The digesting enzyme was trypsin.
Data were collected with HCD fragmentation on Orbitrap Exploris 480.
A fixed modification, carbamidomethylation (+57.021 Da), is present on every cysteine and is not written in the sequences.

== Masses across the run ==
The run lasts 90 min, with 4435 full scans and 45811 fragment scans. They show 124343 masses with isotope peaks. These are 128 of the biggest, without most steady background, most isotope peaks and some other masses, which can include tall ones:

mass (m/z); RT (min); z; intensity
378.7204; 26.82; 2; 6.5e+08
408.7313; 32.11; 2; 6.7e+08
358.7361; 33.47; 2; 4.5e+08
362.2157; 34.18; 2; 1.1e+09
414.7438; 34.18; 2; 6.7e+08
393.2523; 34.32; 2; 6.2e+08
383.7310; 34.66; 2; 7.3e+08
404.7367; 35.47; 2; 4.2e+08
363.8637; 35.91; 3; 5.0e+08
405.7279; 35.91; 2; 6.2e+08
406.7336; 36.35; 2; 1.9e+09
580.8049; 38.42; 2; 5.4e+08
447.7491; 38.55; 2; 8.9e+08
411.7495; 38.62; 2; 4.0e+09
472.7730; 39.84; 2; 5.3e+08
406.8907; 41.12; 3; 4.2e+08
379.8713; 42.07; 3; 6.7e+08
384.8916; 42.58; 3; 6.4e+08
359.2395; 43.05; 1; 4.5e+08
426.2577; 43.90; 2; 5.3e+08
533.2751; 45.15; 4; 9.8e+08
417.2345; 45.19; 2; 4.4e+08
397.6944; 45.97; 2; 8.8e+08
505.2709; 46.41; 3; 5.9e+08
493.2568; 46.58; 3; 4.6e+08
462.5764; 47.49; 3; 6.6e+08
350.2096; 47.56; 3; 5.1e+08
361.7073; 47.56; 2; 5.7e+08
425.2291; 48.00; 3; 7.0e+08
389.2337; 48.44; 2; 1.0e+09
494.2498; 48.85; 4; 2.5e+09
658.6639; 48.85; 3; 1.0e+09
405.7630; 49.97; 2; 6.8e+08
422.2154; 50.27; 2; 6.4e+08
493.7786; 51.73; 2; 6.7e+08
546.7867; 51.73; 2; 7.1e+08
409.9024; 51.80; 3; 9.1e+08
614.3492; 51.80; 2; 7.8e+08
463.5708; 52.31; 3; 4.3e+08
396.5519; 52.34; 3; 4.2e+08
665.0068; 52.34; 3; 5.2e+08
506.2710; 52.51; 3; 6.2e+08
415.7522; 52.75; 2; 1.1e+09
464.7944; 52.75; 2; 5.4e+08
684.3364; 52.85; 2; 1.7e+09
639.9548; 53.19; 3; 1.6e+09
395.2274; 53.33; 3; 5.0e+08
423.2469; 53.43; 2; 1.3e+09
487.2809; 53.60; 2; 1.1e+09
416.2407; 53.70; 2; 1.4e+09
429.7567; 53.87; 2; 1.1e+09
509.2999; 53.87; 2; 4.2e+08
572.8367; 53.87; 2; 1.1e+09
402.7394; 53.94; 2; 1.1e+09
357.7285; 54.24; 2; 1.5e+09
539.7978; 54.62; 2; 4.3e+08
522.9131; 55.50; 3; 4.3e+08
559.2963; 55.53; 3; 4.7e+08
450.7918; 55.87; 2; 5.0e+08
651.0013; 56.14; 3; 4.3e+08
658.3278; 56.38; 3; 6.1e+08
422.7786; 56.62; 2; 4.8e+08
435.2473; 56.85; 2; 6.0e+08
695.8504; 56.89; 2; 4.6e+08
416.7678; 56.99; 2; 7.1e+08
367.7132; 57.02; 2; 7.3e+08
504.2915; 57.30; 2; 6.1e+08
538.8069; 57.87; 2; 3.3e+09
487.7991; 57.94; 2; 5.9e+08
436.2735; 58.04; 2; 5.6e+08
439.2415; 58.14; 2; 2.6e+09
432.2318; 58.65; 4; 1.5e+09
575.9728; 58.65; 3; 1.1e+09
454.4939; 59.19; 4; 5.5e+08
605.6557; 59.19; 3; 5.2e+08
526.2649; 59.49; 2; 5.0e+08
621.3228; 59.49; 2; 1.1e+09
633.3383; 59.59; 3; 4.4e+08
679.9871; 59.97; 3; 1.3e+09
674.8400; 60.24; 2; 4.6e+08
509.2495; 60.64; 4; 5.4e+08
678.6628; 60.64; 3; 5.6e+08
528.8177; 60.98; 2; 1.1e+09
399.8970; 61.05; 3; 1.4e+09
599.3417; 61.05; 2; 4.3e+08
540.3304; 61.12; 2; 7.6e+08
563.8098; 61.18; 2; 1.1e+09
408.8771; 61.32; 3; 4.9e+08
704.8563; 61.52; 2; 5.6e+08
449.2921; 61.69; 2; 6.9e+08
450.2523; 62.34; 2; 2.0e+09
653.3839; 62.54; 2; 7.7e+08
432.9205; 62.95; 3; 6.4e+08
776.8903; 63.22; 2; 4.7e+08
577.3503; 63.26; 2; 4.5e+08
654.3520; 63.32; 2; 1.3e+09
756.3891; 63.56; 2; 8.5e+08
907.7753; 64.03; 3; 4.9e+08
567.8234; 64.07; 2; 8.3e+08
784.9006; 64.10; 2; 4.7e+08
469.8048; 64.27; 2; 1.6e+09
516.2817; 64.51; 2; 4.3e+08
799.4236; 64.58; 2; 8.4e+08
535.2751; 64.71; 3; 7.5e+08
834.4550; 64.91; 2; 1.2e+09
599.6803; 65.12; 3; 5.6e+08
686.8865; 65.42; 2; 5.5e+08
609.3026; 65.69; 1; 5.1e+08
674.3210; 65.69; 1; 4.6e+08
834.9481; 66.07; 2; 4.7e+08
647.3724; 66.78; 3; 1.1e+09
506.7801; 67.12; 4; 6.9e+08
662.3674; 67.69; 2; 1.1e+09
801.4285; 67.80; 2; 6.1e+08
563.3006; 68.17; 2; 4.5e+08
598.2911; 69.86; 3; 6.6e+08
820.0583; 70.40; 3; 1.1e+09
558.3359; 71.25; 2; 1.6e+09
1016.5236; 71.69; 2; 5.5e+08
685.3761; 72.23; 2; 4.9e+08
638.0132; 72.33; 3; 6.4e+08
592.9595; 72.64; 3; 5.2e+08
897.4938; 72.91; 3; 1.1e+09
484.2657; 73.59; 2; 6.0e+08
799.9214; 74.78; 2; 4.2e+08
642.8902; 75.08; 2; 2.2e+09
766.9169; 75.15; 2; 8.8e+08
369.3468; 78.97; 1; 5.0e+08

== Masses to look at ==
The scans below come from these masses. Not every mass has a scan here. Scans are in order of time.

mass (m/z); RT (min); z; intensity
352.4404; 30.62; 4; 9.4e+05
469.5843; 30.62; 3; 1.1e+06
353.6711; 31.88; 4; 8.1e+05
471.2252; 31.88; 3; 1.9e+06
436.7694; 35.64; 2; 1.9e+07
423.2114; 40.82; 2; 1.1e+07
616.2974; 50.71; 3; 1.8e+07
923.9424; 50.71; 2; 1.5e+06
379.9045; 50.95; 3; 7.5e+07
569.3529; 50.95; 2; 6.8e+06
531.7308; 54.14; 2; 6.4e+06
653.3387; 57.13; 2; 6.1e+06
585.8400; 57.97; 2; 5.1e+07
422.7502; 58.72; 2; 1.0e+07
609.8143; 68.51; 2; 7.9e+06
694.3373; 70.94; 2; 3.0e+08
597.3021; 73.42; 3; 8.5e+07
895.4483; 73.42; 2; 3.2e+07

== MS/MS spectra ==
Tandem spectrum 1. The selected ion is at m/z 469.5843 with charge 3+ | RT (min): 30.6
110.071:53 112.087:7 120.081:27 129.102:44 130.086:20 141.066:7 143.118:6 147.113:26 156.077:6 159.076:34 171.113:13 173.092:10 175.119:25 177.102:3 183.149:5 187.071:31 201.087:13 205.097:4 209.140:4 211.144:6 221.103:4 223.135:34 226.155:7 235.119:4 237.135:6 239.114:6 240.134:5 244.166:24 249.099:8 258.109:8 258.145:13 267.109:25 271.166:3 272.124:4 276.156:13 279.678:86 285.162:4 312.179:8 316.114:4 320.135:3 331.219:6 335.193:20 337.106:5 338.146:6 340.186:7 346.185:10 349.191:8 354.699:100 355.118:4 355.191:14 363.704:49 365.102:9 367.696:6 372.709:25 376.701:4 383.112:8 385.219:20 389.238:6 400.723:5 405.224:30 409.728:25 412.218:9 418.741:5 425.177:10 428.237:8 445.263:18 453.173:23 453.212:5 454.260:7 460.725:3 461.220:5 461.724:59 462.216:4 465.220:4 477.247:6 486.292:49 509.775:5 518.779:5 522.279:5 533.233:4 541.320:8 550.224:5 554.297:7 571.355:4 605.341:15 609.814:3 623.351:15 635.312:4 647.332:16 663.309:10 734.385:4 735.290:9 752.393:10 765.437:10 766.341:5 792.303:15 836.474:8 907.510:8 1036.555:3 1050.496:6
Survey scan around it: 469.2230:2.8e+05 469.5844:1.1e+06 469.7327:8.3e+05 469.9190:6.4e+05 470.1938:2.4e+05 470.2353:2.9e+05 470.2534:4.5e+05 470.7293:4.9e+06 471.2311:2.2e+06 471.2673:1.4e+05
Annotation: 110.071 imm(H), 129.102 y1-H2O, 130.086 y1-NH3, 143.118 a2, 147.113 y1, 171.113 b2, 226.155 y2-H2O, 244.166 y2, 418.741 y8++, 454.260 y9++, 509.775 y10-H2O++, 518.779 y10++, 554.297 y11++, 571.355 y5, 609.814 y12-H2O++, 647.332 y13++, 765.437 y7, 836.474 y8, 907.510 y9, 1036.555 y10
Shortlist:
1) LGEAEAAGHQAKPK (very strong)

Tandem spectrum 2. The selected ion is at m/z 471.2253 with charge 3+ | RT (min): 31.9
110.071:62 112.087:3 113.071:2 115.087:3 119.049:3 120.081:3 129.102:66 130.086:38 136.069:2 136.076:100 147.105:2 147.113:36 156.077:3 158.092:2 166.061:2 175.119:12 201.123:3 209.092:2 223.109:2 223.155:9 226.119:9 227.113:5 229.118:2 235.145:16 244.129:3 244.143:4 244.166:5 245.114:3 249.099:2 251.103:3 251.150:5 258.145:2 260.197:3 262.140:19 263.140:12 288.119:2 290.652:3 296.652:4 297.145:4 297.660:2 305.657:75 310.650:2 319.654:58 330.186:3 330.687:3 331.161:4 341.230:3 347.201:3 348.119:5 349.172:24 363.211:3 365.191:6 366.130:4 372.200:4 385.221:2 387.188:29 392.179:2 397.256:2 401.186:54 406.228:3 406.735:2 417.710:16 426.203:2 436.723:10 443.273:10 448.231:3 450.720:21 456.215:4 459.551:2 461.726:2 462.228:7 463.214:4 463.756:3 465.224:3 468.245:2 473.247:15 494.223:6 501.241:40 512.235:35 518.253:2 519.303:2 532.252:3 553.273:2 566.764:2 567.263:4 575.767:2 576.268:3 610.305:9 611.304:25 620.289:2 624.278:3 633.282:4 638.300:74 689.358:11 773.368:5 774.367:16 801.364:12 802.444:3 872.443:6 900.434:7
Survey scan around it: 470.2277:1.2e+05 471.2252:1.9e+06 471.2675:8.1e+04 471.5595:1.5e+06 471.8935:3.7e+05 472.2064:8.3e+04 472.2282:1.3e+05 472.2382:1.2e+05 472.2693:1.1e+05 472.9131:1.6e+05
Annotation: 110.071 imm(H), 112.087 imm(R-NH3), 129.102 y1-H2O, 130.086 y1-NH3, 136.076 imm(Y), 147.113 y1, 223.109 int. YS-CO, 227.113 b2-NH3, 235.145 int. YV-CO, 244.129 y2-H2O, 244.143 b2, 245.114 y2-NH3, 251.103 int. YS, 262.140 y2, 263.140 int. YV, 310.650 b5-H2O++, 319.654 b5++, 331.161 y3-H2O, 348.119 int. YSD-H2O, 349.172 y3, 366.130 int. YSD, 372.200 b3, 392.179 b6-H2O++, 401.186 b6++, 426.203 int. YVY, 450.720 b7++, 456.215 y7++, 465.224 precursor-H2O+++, 473.247 a4, 494.223 y4-H2O, 501.241 b4, 512.235 y4, 532.252 b8++, 566.764 b9-H2O++, 575.767 b9++, 610.305 a5, 611.304 y5, 620.289 b5-H2O, 624.278 b10-H2O++, 633.282 b10++, 638.300 b5, 773.368 a6, 774.367 y6, 801.364 b6, 872.443 a7, 900.434 b7
Shortlist:
1) SRQEHYVYSDK (very strong)

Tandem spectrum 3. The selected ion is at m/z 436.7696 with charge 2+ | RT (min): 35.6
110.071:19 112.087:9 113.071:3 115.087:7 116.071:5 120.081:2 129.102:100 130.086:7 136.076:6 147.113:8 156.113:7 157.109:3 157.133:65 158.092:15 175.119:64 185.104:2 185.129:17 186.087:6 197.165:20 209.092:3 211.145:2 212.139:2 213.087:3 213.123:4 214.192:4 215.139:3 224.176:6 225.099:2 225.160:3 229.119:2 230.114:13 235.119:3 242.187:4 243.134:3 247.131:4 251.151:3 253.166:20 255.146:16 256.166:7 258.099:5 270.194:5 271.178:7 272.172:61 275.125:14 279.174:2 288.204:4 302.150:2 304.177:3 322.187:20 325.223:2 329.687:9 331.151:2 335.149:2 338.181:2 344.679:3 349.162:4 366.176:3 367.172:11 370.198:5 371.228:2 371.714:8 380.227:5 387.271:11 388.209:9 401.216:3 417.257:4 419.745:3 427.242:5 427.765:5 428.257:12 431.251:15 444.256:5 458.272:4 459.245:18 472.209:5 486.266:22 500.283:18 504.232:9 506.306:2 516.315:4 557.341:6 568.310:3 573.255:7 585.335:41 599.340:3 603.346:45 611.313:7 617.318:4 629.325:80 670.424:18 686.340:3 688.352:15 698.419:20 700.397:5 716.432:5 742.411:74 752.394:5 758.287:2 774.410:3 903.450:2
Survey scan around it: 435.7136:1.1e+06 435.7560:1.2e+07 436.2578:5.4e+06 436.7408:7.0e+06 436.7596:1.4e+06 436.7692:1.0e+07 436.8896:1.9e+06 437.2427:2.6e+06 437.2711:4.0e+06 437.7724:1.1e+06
Annotation: 112.087 imm(R-NH3), 157.109 y1-H2O, 158.092 y1-NH3, 175.119 y1, 253.166 b2-NH3, 270.194 b2, 271.178 y2-NH3, 288.204 y2, 371.714 y6-NH3++, 380.227 y6++, 387.271 y3, 427.765 precursor-H2O++, 428.257 precursor-NH3++, 458.272 a4, 486.266 b4, 516.315 y4, 557.341 a5, 568.310 b5-NH3, 585.335 b5, 603.346 y5, 670.424 a6, 698.419 b6
Shortlist:
1) IRSEVIR (very strong)
Looks chimeric with: KIEVEPR, charge 2, m/z 435.76; its peaks: 242.187 b2, 272.172 y2, 371.228 b3, 401.216 y3, 500.283 y4, 599.340 b5, 629.325 y5, 742.411 y6

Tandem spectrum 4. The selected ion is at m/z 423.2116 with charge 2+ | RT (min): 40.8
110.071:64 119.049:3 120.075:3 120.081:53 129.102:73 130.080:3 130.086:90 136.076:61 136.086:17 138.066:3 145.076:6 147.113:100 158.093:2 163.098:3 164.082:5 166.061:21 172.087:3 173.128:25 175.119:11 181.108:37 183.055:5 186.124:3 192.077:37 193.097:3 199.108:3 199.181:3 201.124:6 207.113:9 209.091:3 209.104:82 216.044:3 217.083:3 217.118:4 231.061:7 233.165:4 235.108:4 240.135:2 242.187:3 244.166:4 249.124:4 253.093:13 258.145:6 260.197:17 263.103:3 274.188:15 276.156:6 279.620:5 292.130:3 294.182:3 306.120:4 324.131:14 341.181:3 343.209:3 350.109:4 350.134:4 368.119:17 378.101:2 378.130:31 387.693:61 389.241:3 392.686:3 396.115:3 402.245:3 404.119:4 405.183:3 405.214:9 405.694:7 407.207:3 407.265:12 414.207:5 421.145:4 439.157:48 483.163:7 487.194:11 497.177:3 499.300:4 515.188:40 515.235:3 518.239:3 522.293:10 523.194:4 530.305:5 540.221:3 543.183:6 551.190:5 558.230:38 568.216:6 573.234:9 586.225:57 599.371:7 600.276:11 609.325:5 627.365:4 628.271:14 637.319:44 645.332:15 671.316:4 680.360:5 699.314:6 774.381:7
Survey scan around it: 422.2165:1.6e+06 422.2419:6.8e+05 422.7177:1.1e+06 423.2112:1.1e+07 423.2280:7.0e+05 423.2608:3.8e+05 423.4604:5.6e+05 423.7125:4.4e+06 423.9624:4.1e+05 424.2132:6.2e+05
Annotation: none
Shortlist: no peptide assigned

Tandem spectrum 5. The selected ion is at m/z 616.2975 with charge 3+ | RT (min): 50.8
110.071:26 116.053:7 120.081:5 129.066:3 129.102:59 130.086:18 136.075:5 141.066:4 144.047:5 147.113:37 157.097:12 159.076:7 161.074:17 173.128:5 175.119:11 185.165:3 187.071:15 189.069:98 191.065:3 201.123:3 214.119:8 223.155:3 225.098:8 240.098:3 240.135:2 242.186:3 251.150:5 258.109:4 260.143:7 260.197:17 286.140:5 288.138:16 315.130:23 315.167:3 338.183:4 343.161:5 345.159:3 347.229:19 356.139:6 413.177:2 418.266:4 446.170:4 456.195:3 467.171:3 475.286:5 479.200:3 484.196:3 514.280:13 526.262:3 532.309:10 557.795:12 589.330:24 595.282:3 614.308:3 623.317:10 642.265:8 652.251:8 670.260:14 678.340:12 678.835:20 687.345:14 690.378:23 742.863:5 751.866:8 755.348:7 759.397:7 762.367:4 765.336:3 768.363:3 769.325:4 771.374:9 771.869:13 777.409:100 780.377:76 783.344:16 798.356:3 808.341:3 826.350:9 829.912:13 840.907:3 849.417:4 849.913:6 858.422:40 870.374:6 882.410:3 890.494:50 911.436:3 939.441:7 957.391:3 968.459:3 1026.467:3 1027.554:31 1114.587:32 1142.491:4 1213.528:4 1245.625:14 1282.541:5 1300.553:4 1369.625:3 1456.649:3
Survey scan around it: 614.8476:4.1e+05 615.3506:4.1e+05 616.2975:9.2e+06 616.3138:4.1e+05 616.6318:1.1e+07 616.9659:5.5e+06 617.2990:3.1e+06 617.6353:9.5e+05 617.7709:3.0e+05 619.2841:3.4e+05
Annotation: 110.071 imm(H), 129.066 int. GA, 129.102 y1-H2O, 130.086 y1-NH3, 141.066 int. TG-H2O, 147.113 y1, 157.097 int. GV, 159.076 int. TG, 161.074 a2, 187.071 int. GE, 189.069 b2, 201.123 y4-NH3++, 214.119 int. GVG, 223.155 int. HI-CO, 225.098 int. SH, 240.098 int. EQ-H2O, 242.186 y2-H2O, 251.150 int. HI, 258.109 int. EQ, 260.143 a3, 260.197 y2, 286.140 int. VGE, 288.138 b3, 315.130 int. GEQ, 338.183 int. SHI, 343.161 int. GVGE, 345.159 b4, 347.229 y3, 356.139 int. MSH, 418.266 y4, 446.170 int. GEQM, 456.195 b5-H2O, 475.286 y5, 479.200 b9++, 484.196 int. QMSH, 514.280 y11++, 532.309 y6, 557.795 y12++, 589.330 y7, 614.308 y13-H2O++, 623.317 y13++, 678.340 y14-H2O++, 678.835 y14-NH3++, 687.345 y14++, 690.378 y8, 742.863 y15-H2O++, 751.866 y15++, 759.397 y9-H2O, 771.374 y16-H2O++, 771.869 y16-NH3++, 777.409 y9, 780.377 y16++, 829.912 y17++, 849.417 y18-H2O++, 849.913 y18-NH3++, 858.422 y18++, 890.494 y10, 957.391 b9, 1027.554 y11, 1114.587 y12, 1245.625 y13
Shortlist:
1) MGVGEQMSHISTGGGASLK (very strong)

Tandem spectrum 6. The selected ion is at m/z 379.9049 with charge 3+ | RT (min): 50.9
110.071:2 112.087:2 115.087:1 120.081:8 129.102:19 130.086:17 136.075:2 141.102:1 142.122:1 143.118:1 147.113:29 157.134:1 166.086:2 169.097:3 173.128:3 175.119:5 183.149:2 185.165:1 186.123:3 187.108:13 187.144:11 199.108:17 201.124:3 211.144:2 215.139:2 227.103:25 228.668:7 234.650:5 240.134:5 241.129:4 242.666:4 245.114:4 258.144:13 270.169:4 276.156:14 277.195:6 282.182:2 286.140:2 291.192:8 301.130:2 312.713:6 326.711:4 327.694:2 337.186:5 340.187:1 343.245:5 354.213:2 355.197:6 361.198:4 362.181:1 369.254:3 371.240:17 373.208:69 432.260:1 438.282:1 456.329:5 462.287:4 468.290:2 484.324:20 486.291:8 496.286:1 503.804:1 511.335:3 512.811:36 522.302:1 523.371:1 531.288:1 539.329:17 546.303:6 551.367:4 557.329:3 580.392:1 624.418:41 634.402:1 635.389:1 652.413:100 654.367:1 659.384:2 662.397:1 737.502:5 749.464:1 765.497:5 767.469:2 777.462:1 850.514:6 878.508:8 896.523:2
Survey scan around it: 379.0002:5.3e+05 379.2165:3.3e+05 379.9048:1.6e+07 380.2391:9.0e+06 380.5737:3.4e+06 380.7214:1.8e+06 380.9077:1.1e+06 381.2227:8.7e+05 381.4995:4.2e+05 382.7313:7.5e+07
Annotation: 112.087 imm(R-NH3), 129.102 y1-H2O, 130.086 y1-NH3, 141.102 int. PA-CO, 147.113 y1, 169.097 int. PA, 183.149 int. LP-CO, 186.123 b3++, 187.108 y3++, 187.144 a2, 199.108 int. PE-CO, 211.144 int. LP, 215.139 b2, 227.103 int. PE, 242.666 b4++, 258.144 y2-H2O, 276.156 y2, 282.182 int. LPA, 291.192 b5++, 326.711 b6++, 327.694 y6++, 340.187 int. LPE, 343.245 a3, 354.213 b3-NH3, 355.197 y3-H2O, 371.240 b3, 373.208 y3, 438.282 int. RLPA, 456.329 a4, 462.287 y8++, 468.290 int. TRLP, 484.324 b4, 486.291 y4, 503.804 y9-H2O++, 512.811 y9++, 557.329 y5, 624.418 a6, 634.402 b6-H2O, 635.389 b6-NH3, 652.413 b6, 737.502 a7, 765.497 b7, 767.469 y7
Shortlist:
1) ITRLPALPEK (very strong)

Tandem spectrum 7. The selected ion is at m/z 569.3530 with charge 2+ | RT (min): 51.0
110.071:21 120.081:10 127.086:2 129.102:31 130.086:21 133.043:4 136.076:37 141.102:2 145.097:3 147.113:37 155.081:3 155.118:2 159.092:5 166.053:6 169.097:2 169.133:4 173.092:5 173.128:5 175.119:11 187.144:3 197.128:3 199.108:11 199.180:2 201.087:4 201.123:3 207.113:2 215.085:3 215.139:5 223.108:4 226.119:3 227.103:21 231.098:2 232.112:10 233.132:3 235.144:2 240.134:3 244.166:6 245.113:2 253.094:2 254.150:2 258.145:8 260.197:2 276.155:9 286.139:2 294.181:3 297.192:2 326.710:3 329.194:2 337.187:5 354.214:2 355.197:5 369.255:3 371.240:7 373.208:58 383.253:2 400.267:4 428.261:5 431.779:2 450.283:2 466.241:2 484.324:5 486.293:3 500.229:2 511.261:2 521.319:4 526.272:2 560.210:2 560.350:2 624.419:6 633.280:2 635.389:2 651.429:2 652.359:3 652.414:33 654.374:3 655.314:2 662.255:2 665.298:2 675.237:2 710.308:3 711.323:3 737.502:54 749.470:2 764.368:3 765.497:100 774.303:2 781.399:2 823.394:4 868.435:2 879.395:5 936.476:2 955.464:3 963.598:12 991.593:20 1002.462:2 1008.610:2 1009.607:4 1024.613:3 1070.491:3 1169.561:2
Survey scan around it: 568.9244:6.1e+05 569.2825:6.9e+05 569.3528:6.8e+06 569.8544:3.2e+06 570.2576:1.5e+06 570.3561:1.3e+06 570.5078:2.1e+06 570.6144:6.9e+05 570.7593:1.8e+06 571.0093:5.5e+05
Same neutral mass as scan 6, in a different charge state and at about the same time. Shared peaks include scan 6's b4, b6, b6++, b7, y1, y2, y3 and y4.
Annotation: 129.102 y1-H2O, 130.086 y1-NH3, 141.102 int. PA-CO, 147.113 y1, 169.097 int. PA, 187.144 a2, 197.128 b2-H2O, 199.108 int. PE-CO, 215.139 b2, 227.103 int. PE, 258.145 y2-H2O, 276.155 y2, 326.710 b6++, 354.214 b3-NH3, 355.197 y3-H2O, 371.240 b3, 373.208 y3, 383.253 b7++, 431.779 b8++, 484.324 b4, 486.293 y4, 560.350 precursor-H2O++, 624.419 a6, 635.389 b6-NH3, 652.414 b6, 737.502 a7, 765.497 b7, 963.598 a9, 991.593 b9, 1024.613 y9
Shortlist:
1) ITRLPALPEK (very strong)

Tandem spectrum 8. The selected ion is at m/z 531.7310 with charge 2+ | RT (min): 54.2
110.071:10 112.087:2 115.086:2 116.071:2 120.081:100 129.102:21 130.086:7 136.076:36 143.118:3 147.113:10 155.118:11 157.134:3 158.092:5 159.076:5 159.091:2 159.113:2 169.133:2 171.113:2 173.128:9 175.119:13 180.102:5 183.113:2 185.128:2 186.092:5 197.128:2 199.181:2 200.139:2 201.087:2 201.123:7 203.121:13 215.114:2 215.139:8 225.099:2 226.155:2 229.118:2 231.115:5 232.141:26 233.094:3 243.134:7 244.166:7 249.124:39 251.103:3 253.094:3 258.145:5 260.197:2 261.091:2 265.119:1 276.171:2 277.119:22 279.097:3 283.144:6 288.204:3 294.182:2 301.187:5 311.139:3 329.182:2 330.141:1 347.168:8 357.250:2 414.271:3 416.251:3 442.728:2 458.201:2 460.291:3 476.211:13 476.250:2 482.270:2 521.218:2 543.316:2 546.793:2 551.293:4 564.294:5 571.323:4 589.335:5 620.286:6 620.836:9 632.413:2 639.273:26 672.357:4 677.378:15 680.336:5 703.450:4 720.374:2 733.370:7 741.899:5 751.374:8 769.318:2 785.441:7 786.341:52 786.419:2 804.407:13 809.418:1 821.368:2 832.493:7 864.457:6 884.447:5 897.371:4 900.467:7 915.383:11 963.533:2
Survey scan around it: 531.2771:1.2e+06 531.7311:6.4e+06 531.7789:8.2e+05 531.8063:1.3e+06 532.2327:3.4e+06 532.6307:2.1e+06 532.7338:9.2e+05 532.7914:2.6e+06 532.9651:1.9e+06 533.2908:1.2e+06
Annotation: 112.087 imm(R-NH3), 120.081 imm(F), 136.076 imm(Y), 158.092 y1-NH3, 175.119 y1, 215.114 y2-NH3, 232.141 y2, 249.124 a2, 277.119 b2, 311.139 y5-H2O++, 330.141 y3-NH3, 347.168 y3, 458.201 y7++, 476.211 y4, 639.273 y5, 769.318 y6-NH3, 786.341 y6, 897.371 y7-H2O, 915.383 y7
Shortlist:
1) FEFYEDGR (very strong)

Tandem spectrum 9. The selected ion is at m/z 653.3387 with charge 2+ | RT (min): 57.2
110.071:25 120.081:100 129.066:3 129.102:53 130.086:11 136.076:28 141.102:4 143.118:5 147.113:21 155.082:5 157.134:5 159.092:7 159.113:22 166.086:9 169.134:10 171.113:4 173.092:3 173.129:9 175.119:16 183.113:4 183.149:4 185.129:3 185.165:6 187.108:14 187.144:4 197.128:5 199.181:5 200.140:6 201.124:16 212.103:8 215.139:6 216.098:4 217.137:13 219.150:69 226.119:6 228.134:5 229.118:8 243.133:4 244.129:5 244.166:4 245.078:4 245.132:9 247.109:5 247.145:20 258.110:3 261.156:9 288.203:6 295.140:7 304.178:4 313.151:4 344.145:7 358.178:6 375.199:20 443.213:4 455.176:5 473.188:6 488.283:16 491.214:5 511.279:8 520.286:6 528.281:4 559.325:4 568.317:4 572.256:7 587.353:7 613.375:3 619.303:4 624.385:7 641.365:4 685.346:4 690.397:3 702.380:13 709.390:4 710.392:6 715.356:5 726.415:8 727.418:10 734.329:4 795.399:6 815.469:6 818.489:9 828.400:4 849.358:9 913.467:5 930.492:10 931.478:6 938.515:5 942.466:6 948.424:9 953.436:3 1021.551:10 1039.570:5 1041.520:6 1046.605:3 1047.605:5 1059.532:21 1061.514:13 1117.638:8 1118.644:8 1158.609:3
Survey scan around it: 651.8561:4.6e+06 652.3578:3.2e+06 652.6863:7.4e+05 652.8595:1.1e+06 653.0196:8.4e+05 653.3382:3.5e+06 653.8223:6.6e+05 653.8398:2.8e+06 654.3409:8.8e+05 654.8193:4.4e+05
Annotation: 120.081 imm(F), 129.102 y1-H2O, 130.086 y1-NH3, 147.113 y1, 219.150 a2, 244.129 y2-NH3, 247.145 b2, 261.156 y2, 344.145 int. VED, 358.178 b3-H2O, 375.199 y3, 443.213 int. DIDV, 473.188 int. EDID, 488.283 y4, 491.214 b4, 587.353 y5, 685.346 y6-NH3, 702.380 y6, 815.469 y7, 913.467 b8-H2O, 930.492 y8, 931.478 b8, 1041.520 y9-H2O, 1059.532 y9, 1158.609 y10
Shortlist:
1) FVEDIDVINNK (very strong)

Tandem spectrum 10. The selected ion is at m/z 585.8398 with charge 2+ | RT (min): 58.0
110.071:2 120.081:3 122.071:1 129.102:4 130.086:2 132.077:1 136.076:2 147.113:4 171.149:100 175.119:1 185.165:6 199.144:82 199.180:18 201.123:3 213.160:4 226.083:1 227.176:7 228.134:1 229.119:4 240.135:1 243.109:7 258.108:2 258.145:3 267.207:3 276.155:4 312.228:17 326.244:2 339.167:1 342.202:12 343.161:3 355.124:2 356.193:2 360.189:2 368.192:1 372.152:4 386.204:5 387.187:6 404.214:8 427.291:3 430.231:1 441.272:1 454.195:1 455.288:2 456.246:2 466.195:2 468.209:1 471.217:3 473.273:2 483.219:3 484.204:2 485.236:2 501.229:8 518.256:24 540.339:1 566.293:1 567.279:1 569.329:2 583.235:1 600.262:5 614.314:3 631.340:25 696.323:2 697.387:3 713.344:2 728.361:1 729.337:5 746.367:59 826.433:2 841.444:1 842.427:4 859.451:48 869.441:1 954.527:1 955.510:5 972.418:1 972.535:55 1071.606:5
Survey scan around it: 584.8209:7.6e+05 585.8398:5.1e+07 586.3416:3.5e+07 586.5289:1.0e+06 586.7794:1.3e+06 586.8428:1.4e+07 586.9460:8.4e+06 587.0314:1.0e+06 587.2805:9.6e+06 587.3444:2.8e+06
Annotation: 129.102 y1-H2O, 130.086 y1-NH3, 147.113 y1, 171.149 a2, 185.165 int. VL-CO, 199.144 b2, 199.180 int. LL-CO, 201.123 int. LD-CO, 213.160 int. VL, 227.176 int. LL, 228.134 int. IN, 229.119 int. LD, 243.109 int. NQ, 258.108 int. QE, 258.145 y2-H2O, 276.155 y2, 312.228 b3, 326.244 int. VLL, 342.202 int. LLD, 343.161 int. DIN, 356.193 int. INQ, 372.152 int. NQE, 386.204 y3-H2O, 387.187 y3-NH3, 404.214 y3, 430.231 y7++, 441.272 int. VLLD, 455.288 int. LLDI, 456.246 int. LDIN, 471.217 int. DINQ, 485.236 int. INQE, 501.229 y4-NH3, 518.256 y4, 540.339 b5, 614.314 y5-NH3, 631.340 y5, 728.361 y6-H2O, 729.337 y6-NH3, 746.367 y6, 841.444 y7-H2O, 842.427 y7-NH3, 859.451 y7, 954.527 y8-H2O, 955.510 y8-NH3, 972.535 y8, 1071.606 y9
Shortlist:
1) VVLLDINQEK (very strong)

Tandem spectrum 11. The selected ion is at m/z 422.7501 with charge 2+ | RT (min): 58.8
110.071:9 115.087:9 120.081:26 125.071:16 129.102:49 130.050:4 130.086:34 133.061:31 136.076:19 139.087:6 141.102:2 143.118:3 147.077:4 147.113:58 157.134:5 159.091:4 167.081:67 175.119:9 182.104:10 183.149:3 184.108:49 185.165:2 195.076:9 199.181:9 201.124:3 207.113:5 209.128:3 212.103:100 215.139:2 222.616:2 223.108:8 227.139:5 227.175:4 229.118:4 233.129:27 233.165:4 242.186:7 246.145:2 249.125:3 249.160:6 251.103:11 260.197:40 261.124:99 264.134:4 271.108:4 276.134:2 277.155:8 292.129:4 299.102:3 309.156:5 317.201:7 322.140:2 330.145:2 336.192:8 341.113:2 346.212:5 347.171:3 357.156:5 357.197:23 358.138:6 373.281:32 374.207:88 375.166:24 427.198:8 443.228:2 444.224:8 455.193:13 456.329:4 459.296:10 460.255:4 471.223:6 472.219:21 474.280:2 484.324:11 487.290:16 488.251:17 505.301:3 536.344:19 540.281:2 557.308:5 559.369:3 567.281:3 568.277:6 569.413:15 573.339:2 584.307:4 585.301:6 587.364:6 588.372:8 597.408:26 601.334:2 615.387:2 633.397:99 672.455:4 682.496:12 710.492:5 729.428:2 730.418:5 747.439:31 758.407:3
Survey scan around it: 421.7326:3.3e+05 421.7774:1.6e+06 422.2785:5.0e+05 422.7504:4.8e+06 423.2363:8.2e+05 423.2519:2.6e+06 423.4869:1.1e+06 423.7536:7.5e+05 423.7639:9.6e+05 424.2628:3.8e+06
Annotation: 129.102 y1-H2O, 130.086 y1-NH3, 136.076 imm(Y), 147.113 y1, 184.108 a2, 195.076 b2-NH3, 212.103 b2, 242.186 y2-H2O, 260.197 y2, 292.129 b3-NH3, 309.156 b3, 317.201 y5++, 373.281 y3, 374.207 int. PYI, 375.166 int. NPY, 444.224 a4, 455.193 b4-NH3, 472.219 b4, 487.290 int. PYIL, 488.251 int. NPYI, 536.344 y4, 557.308 a5, 568.277 b5-NH3, 585.301 b5, 633.397 y5, 730.418 y6-NH3, 747.439 y6
Shortlist:
1) PNPYILK (very strong)

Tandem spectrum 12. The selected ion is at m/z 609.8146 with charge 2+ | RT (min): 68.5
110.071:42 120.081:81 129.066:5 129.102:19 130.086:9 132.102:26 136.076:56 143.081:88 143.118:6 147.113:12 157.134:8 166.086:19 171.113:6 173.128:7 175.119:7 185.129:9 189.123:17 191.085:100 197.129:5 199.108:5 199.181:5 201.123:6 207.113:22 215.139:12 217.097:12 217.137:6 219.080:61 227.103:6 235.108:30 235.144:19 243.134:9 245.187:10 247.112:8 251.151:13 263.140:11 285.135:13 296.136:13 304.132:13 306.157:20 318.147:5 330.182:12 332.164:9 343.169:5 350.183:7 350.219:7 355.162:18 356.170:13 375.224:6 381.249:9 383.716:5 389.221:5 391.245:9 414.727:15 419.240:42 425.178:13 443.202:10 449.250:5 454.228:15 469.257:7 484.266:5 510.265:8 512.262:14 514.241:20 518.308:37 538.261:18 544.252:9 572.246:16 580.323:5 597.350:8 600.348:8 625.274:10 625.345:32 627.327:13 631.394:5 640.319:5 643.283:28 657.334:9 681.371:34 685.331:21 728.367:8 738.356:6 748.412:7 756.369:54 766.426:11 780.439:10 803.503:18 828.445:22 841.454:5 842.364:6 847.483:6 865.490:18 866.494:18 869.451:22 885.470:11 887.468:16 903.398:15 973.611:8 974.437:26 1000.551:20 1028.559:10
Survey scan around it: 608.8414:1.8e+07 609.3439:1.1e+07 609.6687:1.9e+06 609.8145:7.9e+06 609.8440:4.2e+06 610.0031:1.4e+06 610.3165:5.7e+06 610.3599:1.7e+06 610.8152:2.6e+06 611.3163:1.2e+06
Annotation: 110.071 imm(H), 120.081 imm(F), 132.102 y1, 191.085 a2, 219.080 b2, 245.187 y2, 296.136 int. SAH, 332.164 b3, 356.170 int. AHF, 425.178 int. ESAH, 443.202 b4-H2O, 469.257 int. HFAL, 600.348 y5, 869.451 y8-H2O, 887.468 y8, 903.398 b8, 974.437 b9, 1000.551 y9
Shortlist:
1) SMIESAHFALL (very strong)

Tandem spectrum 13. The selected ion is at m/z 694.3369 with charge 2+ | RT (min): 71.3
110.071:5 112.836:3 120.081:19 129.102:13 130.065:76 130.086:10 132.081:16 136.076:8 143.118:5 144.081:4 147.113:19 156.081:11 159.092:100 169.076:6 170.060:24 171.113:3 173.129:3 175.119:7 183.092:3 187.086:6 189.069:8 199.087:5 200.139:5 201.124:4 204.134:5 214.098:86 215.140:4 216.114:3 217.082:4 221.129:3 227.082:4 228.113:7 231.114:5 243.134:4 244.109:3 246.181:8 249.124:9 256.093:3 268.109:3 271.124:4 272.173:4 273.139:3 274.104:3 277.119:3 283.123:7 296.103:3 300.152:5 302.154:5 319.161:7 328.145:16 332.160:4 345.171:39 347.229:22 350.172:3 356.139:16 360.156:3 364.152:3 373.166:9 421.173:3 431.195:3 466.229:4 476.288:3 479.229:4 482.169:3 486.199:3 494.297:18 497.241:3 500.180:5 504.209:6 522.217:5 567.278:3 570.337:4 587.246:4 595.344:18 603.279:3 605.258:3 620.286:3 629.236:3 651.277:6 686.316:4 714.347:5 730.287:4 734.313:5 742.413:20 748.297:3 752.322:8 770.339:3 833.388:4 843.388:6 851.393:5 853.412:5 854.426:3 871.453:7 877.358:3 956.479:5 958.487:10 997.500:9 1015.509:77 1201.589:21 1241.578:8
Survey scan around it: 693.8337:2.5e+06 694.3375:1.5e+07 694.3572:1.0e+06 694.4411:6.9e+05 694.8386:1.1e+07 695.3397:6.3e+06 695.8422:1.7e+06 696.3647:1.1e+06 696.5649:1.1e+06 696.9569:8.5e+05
Annotation: 120.081 imm(F), 129.102 y1-H2O, 130.086 y1-NH3, 147.113 y1, 159.092 imm(W), 173.129 int. TV-CO, 201.124 int. TV, 216.114 int. WG-CO, 217.082 int. SE, 221.129 int. FT-CO, 231.114 int. FT-H2O, 244.109 int. WG, 246.181 y2, 249.124 int. FT, 256.093 int. GSE-H2O, 274.104 int. GSE, 277.119 int. EF, 332.160 int. TFT-H2O, 345.171 a2, 347.229 y3, 350.172 int. TFT, 364.152 int. SEF, 373.166 b2, 421.173 int. GSEF, 476.288 y4-H2O, 494.297 y4, 497.241 int. FTFT, 595.344 y5, 742.413 y6, 854.426 y7-NH3, 871.453 y7, 958.487 y8, 997.500 y9-H2O, 1015.509 y9, 1201.589 y10
Shortlist:
1) WWGSEFTFTVK (very strong)

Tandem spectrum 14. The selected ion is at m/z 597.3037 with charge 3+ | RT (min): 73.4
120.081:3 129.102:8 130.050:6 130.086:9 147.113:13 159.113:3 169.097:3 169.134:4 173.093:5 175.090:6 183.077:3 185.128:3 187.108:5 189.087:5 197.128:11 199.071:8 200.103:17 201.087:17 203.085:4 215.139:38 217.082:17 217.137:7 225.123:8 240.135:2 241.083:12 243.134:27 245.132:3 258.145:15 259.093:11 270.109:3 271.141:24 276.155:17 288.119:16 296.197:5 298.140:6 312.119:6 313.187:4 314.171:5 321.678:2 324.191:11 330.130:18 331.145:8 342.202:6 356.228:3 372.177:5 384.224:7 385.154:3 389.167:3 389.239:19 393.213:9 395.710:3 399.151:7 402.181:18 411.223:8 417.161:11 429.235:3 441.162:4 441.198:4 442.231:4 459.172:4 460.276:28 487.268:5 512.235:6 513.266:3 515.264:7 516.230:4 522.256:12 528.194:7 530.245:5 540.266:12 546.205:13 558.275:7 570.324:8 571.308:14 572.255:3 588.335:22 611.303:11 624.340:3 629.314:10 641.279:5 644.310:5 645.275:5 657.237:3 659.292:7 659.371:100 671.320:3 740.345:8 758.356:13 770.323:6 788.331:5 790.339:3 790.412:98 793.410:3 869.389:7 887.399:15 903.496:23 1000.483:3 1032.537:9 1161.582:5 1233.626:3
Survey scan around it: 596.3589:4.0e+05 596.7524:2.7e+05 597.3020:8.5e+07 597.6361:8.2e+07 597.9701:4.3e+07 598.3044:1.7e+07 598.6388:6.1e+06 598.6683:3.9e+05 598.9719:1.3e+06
Annotation: 129.102 y1-H2O, 130.086 y1-NH3, 147.113 y1, 159.113 int. VS-CO, 169.097 int. VS-H2O, 173.093 int. EA-CO, 175.090 int. MA-CO, 183.077 int. EA-H2O, 185.128 int. AI, 187.108 int. VS, 189.087 int. SE-CO, 199.071 int. SE-H2O, 200.103 int. AQ, 201.087 int. EA, 203.085 int. MA, 215.139 a2, 217.082 int. SE, 217.137 int. IM-CO, 225.123 b2-H2O, 241.083 int. EE-H2O, 243.134 b2, 245.132 int. IM, 258.145 y2-H2O, 259.093 int. EE, 270.109 int. SEA-H2O, 271.141 int. AQA, 276.155 y2, 288.119 int. SEA, 312.119 int. EAE-H2O, 313.187 int. QAI, 314.171 int. AIE, 321.678 y6-NH3++, 324.191 b3-H2O, 330.130 int. EAE, 331.145 int. MAQ, 342.202 b3, 372.177 int. EEI, 384.224 int. AQAI, 389.239 y3, 395.710 y7++, 402.181 int. MAQA, 411.223 b4-H2O, 417.161 int. SEAE, 429.235 b4, 442.231 int. QAIE, 459.172 int. EAEE, 460.276 y4, 540.266 b5-H2O, 558.275 b5, 570.324 y5-H2O, 571.308 y5-NH3, 588.335 y5, 611.303 b6-H2O, 629.314 b6, 659.371 y6, 740.345 b7-H2O, 758.356 b7, 790.412 y7, 869.389 b8-H2O, 887.399 b8, 903.496 y8, 1000.483 b9, 1032.537 y9, 1161.582 y10
Shortlist:
1) ELVSEAEEIMAQAIEK (very strong)

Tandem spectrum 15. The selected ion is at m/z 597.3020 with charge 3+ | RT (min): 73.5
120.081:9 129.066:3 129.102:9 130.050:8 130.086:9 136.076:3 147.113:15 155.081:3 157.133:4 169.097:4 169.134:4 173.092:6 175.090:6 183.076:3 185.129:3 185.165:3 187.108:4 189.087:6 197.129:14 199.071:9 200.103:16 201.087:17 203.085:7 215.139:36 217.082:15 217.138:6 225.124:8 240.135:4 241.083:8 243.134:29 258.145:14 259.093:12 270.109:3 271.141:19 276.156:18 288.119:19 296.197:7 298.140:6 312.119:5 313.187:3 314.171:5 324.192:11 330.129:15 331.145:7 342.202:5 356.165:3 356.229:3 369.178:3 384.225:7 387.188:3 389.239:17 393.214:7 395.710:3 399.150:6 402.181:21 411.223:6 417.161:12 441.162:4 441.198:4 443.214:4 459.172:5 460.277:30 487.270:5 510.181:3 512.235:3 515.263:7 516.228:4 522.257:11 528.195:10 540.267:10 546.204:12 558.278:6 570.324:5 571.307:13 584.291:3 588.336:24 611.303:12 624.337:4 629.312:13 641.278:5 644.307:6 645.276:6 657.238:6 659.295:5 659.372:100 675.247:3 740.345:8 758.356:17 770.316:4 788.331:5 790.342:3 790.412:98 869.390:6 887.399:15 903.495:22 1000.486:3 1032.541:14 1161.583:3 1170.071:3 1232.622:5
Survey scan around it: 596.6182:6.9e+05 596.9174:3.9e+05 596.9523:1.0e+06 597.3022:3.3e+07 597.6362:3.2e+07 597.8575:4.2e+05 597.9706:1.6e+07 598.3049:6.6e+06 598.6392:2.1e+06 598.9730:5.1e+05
Same precursor as scan 14 and at about the same time. The peaks in common include that scan's y4, y5, y6, y7, y7++, y8, y9 and y10.
Annotation: 129.102 y1-H2O, 130.086 y1-NH3, 147.113 y1, 157.133 int. AI-CO, 169.097 int. VS-H2O, 173.092 int. EA-CO, 175.090 int. MA-CO, 183.076 int. EA-H2O, 185.129 int. AI, 187.108 int. VS, 189.087 int. SE-CO, 199.071 int. SE-H2O, 200.103 int. AQ, 201.087 int. EA, 203.085 int. MA, 215.139 a2, 217.082 int. SE, 225.124 b2-H2O, 241.083 int. EE-H2O, 243.134 b2, 258.145 y2-H2O, 259.093 int. EE, 270.109 int. SEA-H2O, 271.141 int. AQA, 276.156 y2, 288.119 int. SEA, 312.119 int. EAE-H2O, 313.187 int. QAI, 314.171 int. AIE, 324.192 b3-H2O, 330.129 int. EAE, 331.145 int. MAQ, 342.202 b3, 384.225 int. AQAI, 387.188 int. VSEA, 389.239 y3, 395.710 y7++, 402.181 int. MAQA, 411.223 b4-H2O, 417.161 int. SEAE, 443.214 int. AEEI, 459.172 int. EAEE, 460.277 y4, 540.267 b5-H2O, 558.278 b5, 570.324 y5-H2O, 571.307 y5-NH3, 588.336 y5, 611.303 b6-H2O, 629.312 b6, 659.372 y6, 740.345 b7-H2O, 758.356 b7, 790.412 y7, 869.390 b8-H2O, 887.399 b8, 903.495 y8, 1000.486 b9, 1032.541 y9, 1161.583 y10, 1232.622 y11
Shortlist:
1) ELVSEAEEIMAQAIEK (very strong)

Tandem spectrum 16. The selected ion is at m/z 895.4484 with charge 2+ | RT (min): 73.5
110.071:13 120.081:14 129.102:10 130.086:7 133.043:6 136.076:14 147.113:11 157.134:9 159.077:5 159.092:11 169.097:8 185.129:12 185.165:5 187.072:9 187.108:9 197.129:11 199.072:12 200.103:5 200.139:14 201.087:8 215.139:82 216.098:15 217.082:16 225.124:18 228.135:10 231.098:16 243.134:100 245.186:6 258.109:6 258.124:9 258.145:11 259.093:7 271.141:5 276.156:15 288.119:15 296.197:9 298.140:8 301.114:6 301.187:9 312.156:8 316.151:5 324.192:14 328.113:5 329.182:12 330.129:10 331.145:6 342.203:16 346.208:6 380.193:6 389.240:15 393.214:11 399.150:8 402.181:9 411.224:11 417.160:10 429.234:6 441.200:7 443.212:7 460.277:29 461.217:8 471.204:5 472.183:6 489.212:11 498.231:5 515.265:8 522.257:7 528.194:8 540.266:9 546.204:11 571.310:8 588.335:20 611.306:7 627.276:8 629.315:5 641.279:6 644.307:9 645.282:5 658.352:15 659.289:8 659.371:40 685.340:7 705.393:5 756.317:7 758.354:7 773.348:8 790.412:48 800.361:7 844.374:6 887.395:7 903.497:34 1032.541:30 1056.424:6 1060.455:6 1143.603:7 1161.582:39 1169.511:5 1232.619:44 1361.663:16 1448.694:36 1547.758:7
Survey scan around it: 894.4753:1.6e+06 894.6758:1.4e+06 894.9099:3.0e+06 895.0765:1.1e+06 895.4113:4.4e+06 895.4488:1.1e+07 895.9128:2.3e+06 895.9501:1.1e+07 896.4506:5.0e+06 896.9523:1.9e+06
The same neutral mass as scan 15, at another charge and at about the same time. Recurring here: that scan's y4, y5, y6, y7, y8, y9, y10 and y11.
Annotation: 129.102 y1-H2O, 130.086 y1-NH3, 147.113 y1, 157.134 int. AI-CO, 169.097 int. VS-H2O, 185.129 int. AI, 187.108 int. VS, 199.072 int. SE-H2O, 200.103 int. AQ, 201.087 int. EA, 215.139 a2, 217.082 int. SE, 225.124 b2-H2O, 231.098 int. EE-CO, 243.134 b2, 258.145 y2-H2O, 259.093 int. EE, 271.141 int. AQA, 276.156 y2, 288.119 int. SEA, 298.140 int. VSE-H2O, 316.151 int. VSE, 324.192 b3-H2O, 330.129 int. EAE, 331.145 int. MAQ, 342.203 b3, 389.240 y3, 402.181 int. MAQA, 411.224 b4-H2O, 417.160 int. SEAE, 429.234 b4, 443.212 int. AEEI, 460.277 y4, 540.266 b5-H2O, 571.310 y5-NH3, 588.335 y5, 611.306 b6-H2O, 629.315 b6, 659.371 y6, 758.354 b7, 790.412 y7, 887.395 b8, 903.497 y8, 1032.541 y9, 1161.582 y10, 1232.619 y11, 1361.663 y12, 1448.694 y13, 1547.758 y14
Shortlist:
1) ELVSEAEEIMAQAIEK (very strong)

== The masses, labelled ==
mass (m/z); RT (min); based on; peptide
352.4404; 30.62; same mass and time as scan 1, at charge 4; LGEAEAAGHQAKPK
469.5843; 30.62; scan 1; LGEAEAAGHQAKPK
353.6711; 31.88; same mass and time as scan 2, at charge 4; SRQEHYVYSDK
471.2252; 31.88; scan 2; SRQEHYVYSDK
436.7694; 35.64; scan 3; IRSEVIR
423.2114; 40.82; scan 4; unknown
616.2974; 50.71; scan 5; MGVGEQMSHISTGGGASLK
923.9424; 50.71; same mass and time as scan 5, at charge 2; MGVGEQMSHISTGGGASLK
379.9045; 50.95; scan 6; ITRLPALPEK
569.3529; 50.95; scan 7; ITRLPALPEK
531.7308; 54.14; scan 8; FEFYEDGR
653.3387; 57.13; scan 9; FVEDIDVINNK
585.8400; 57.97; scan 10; VVLLDINQEK
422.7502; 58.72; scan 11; PNPYILK
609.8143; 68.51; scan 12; SMIESAHFALL
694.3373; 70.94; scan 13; WWGSEFTFTVK
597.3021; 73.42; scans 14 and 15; ELVSEAEEIMAQAIEK
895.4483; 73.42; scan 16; ELVSEAEEIMAQAIEK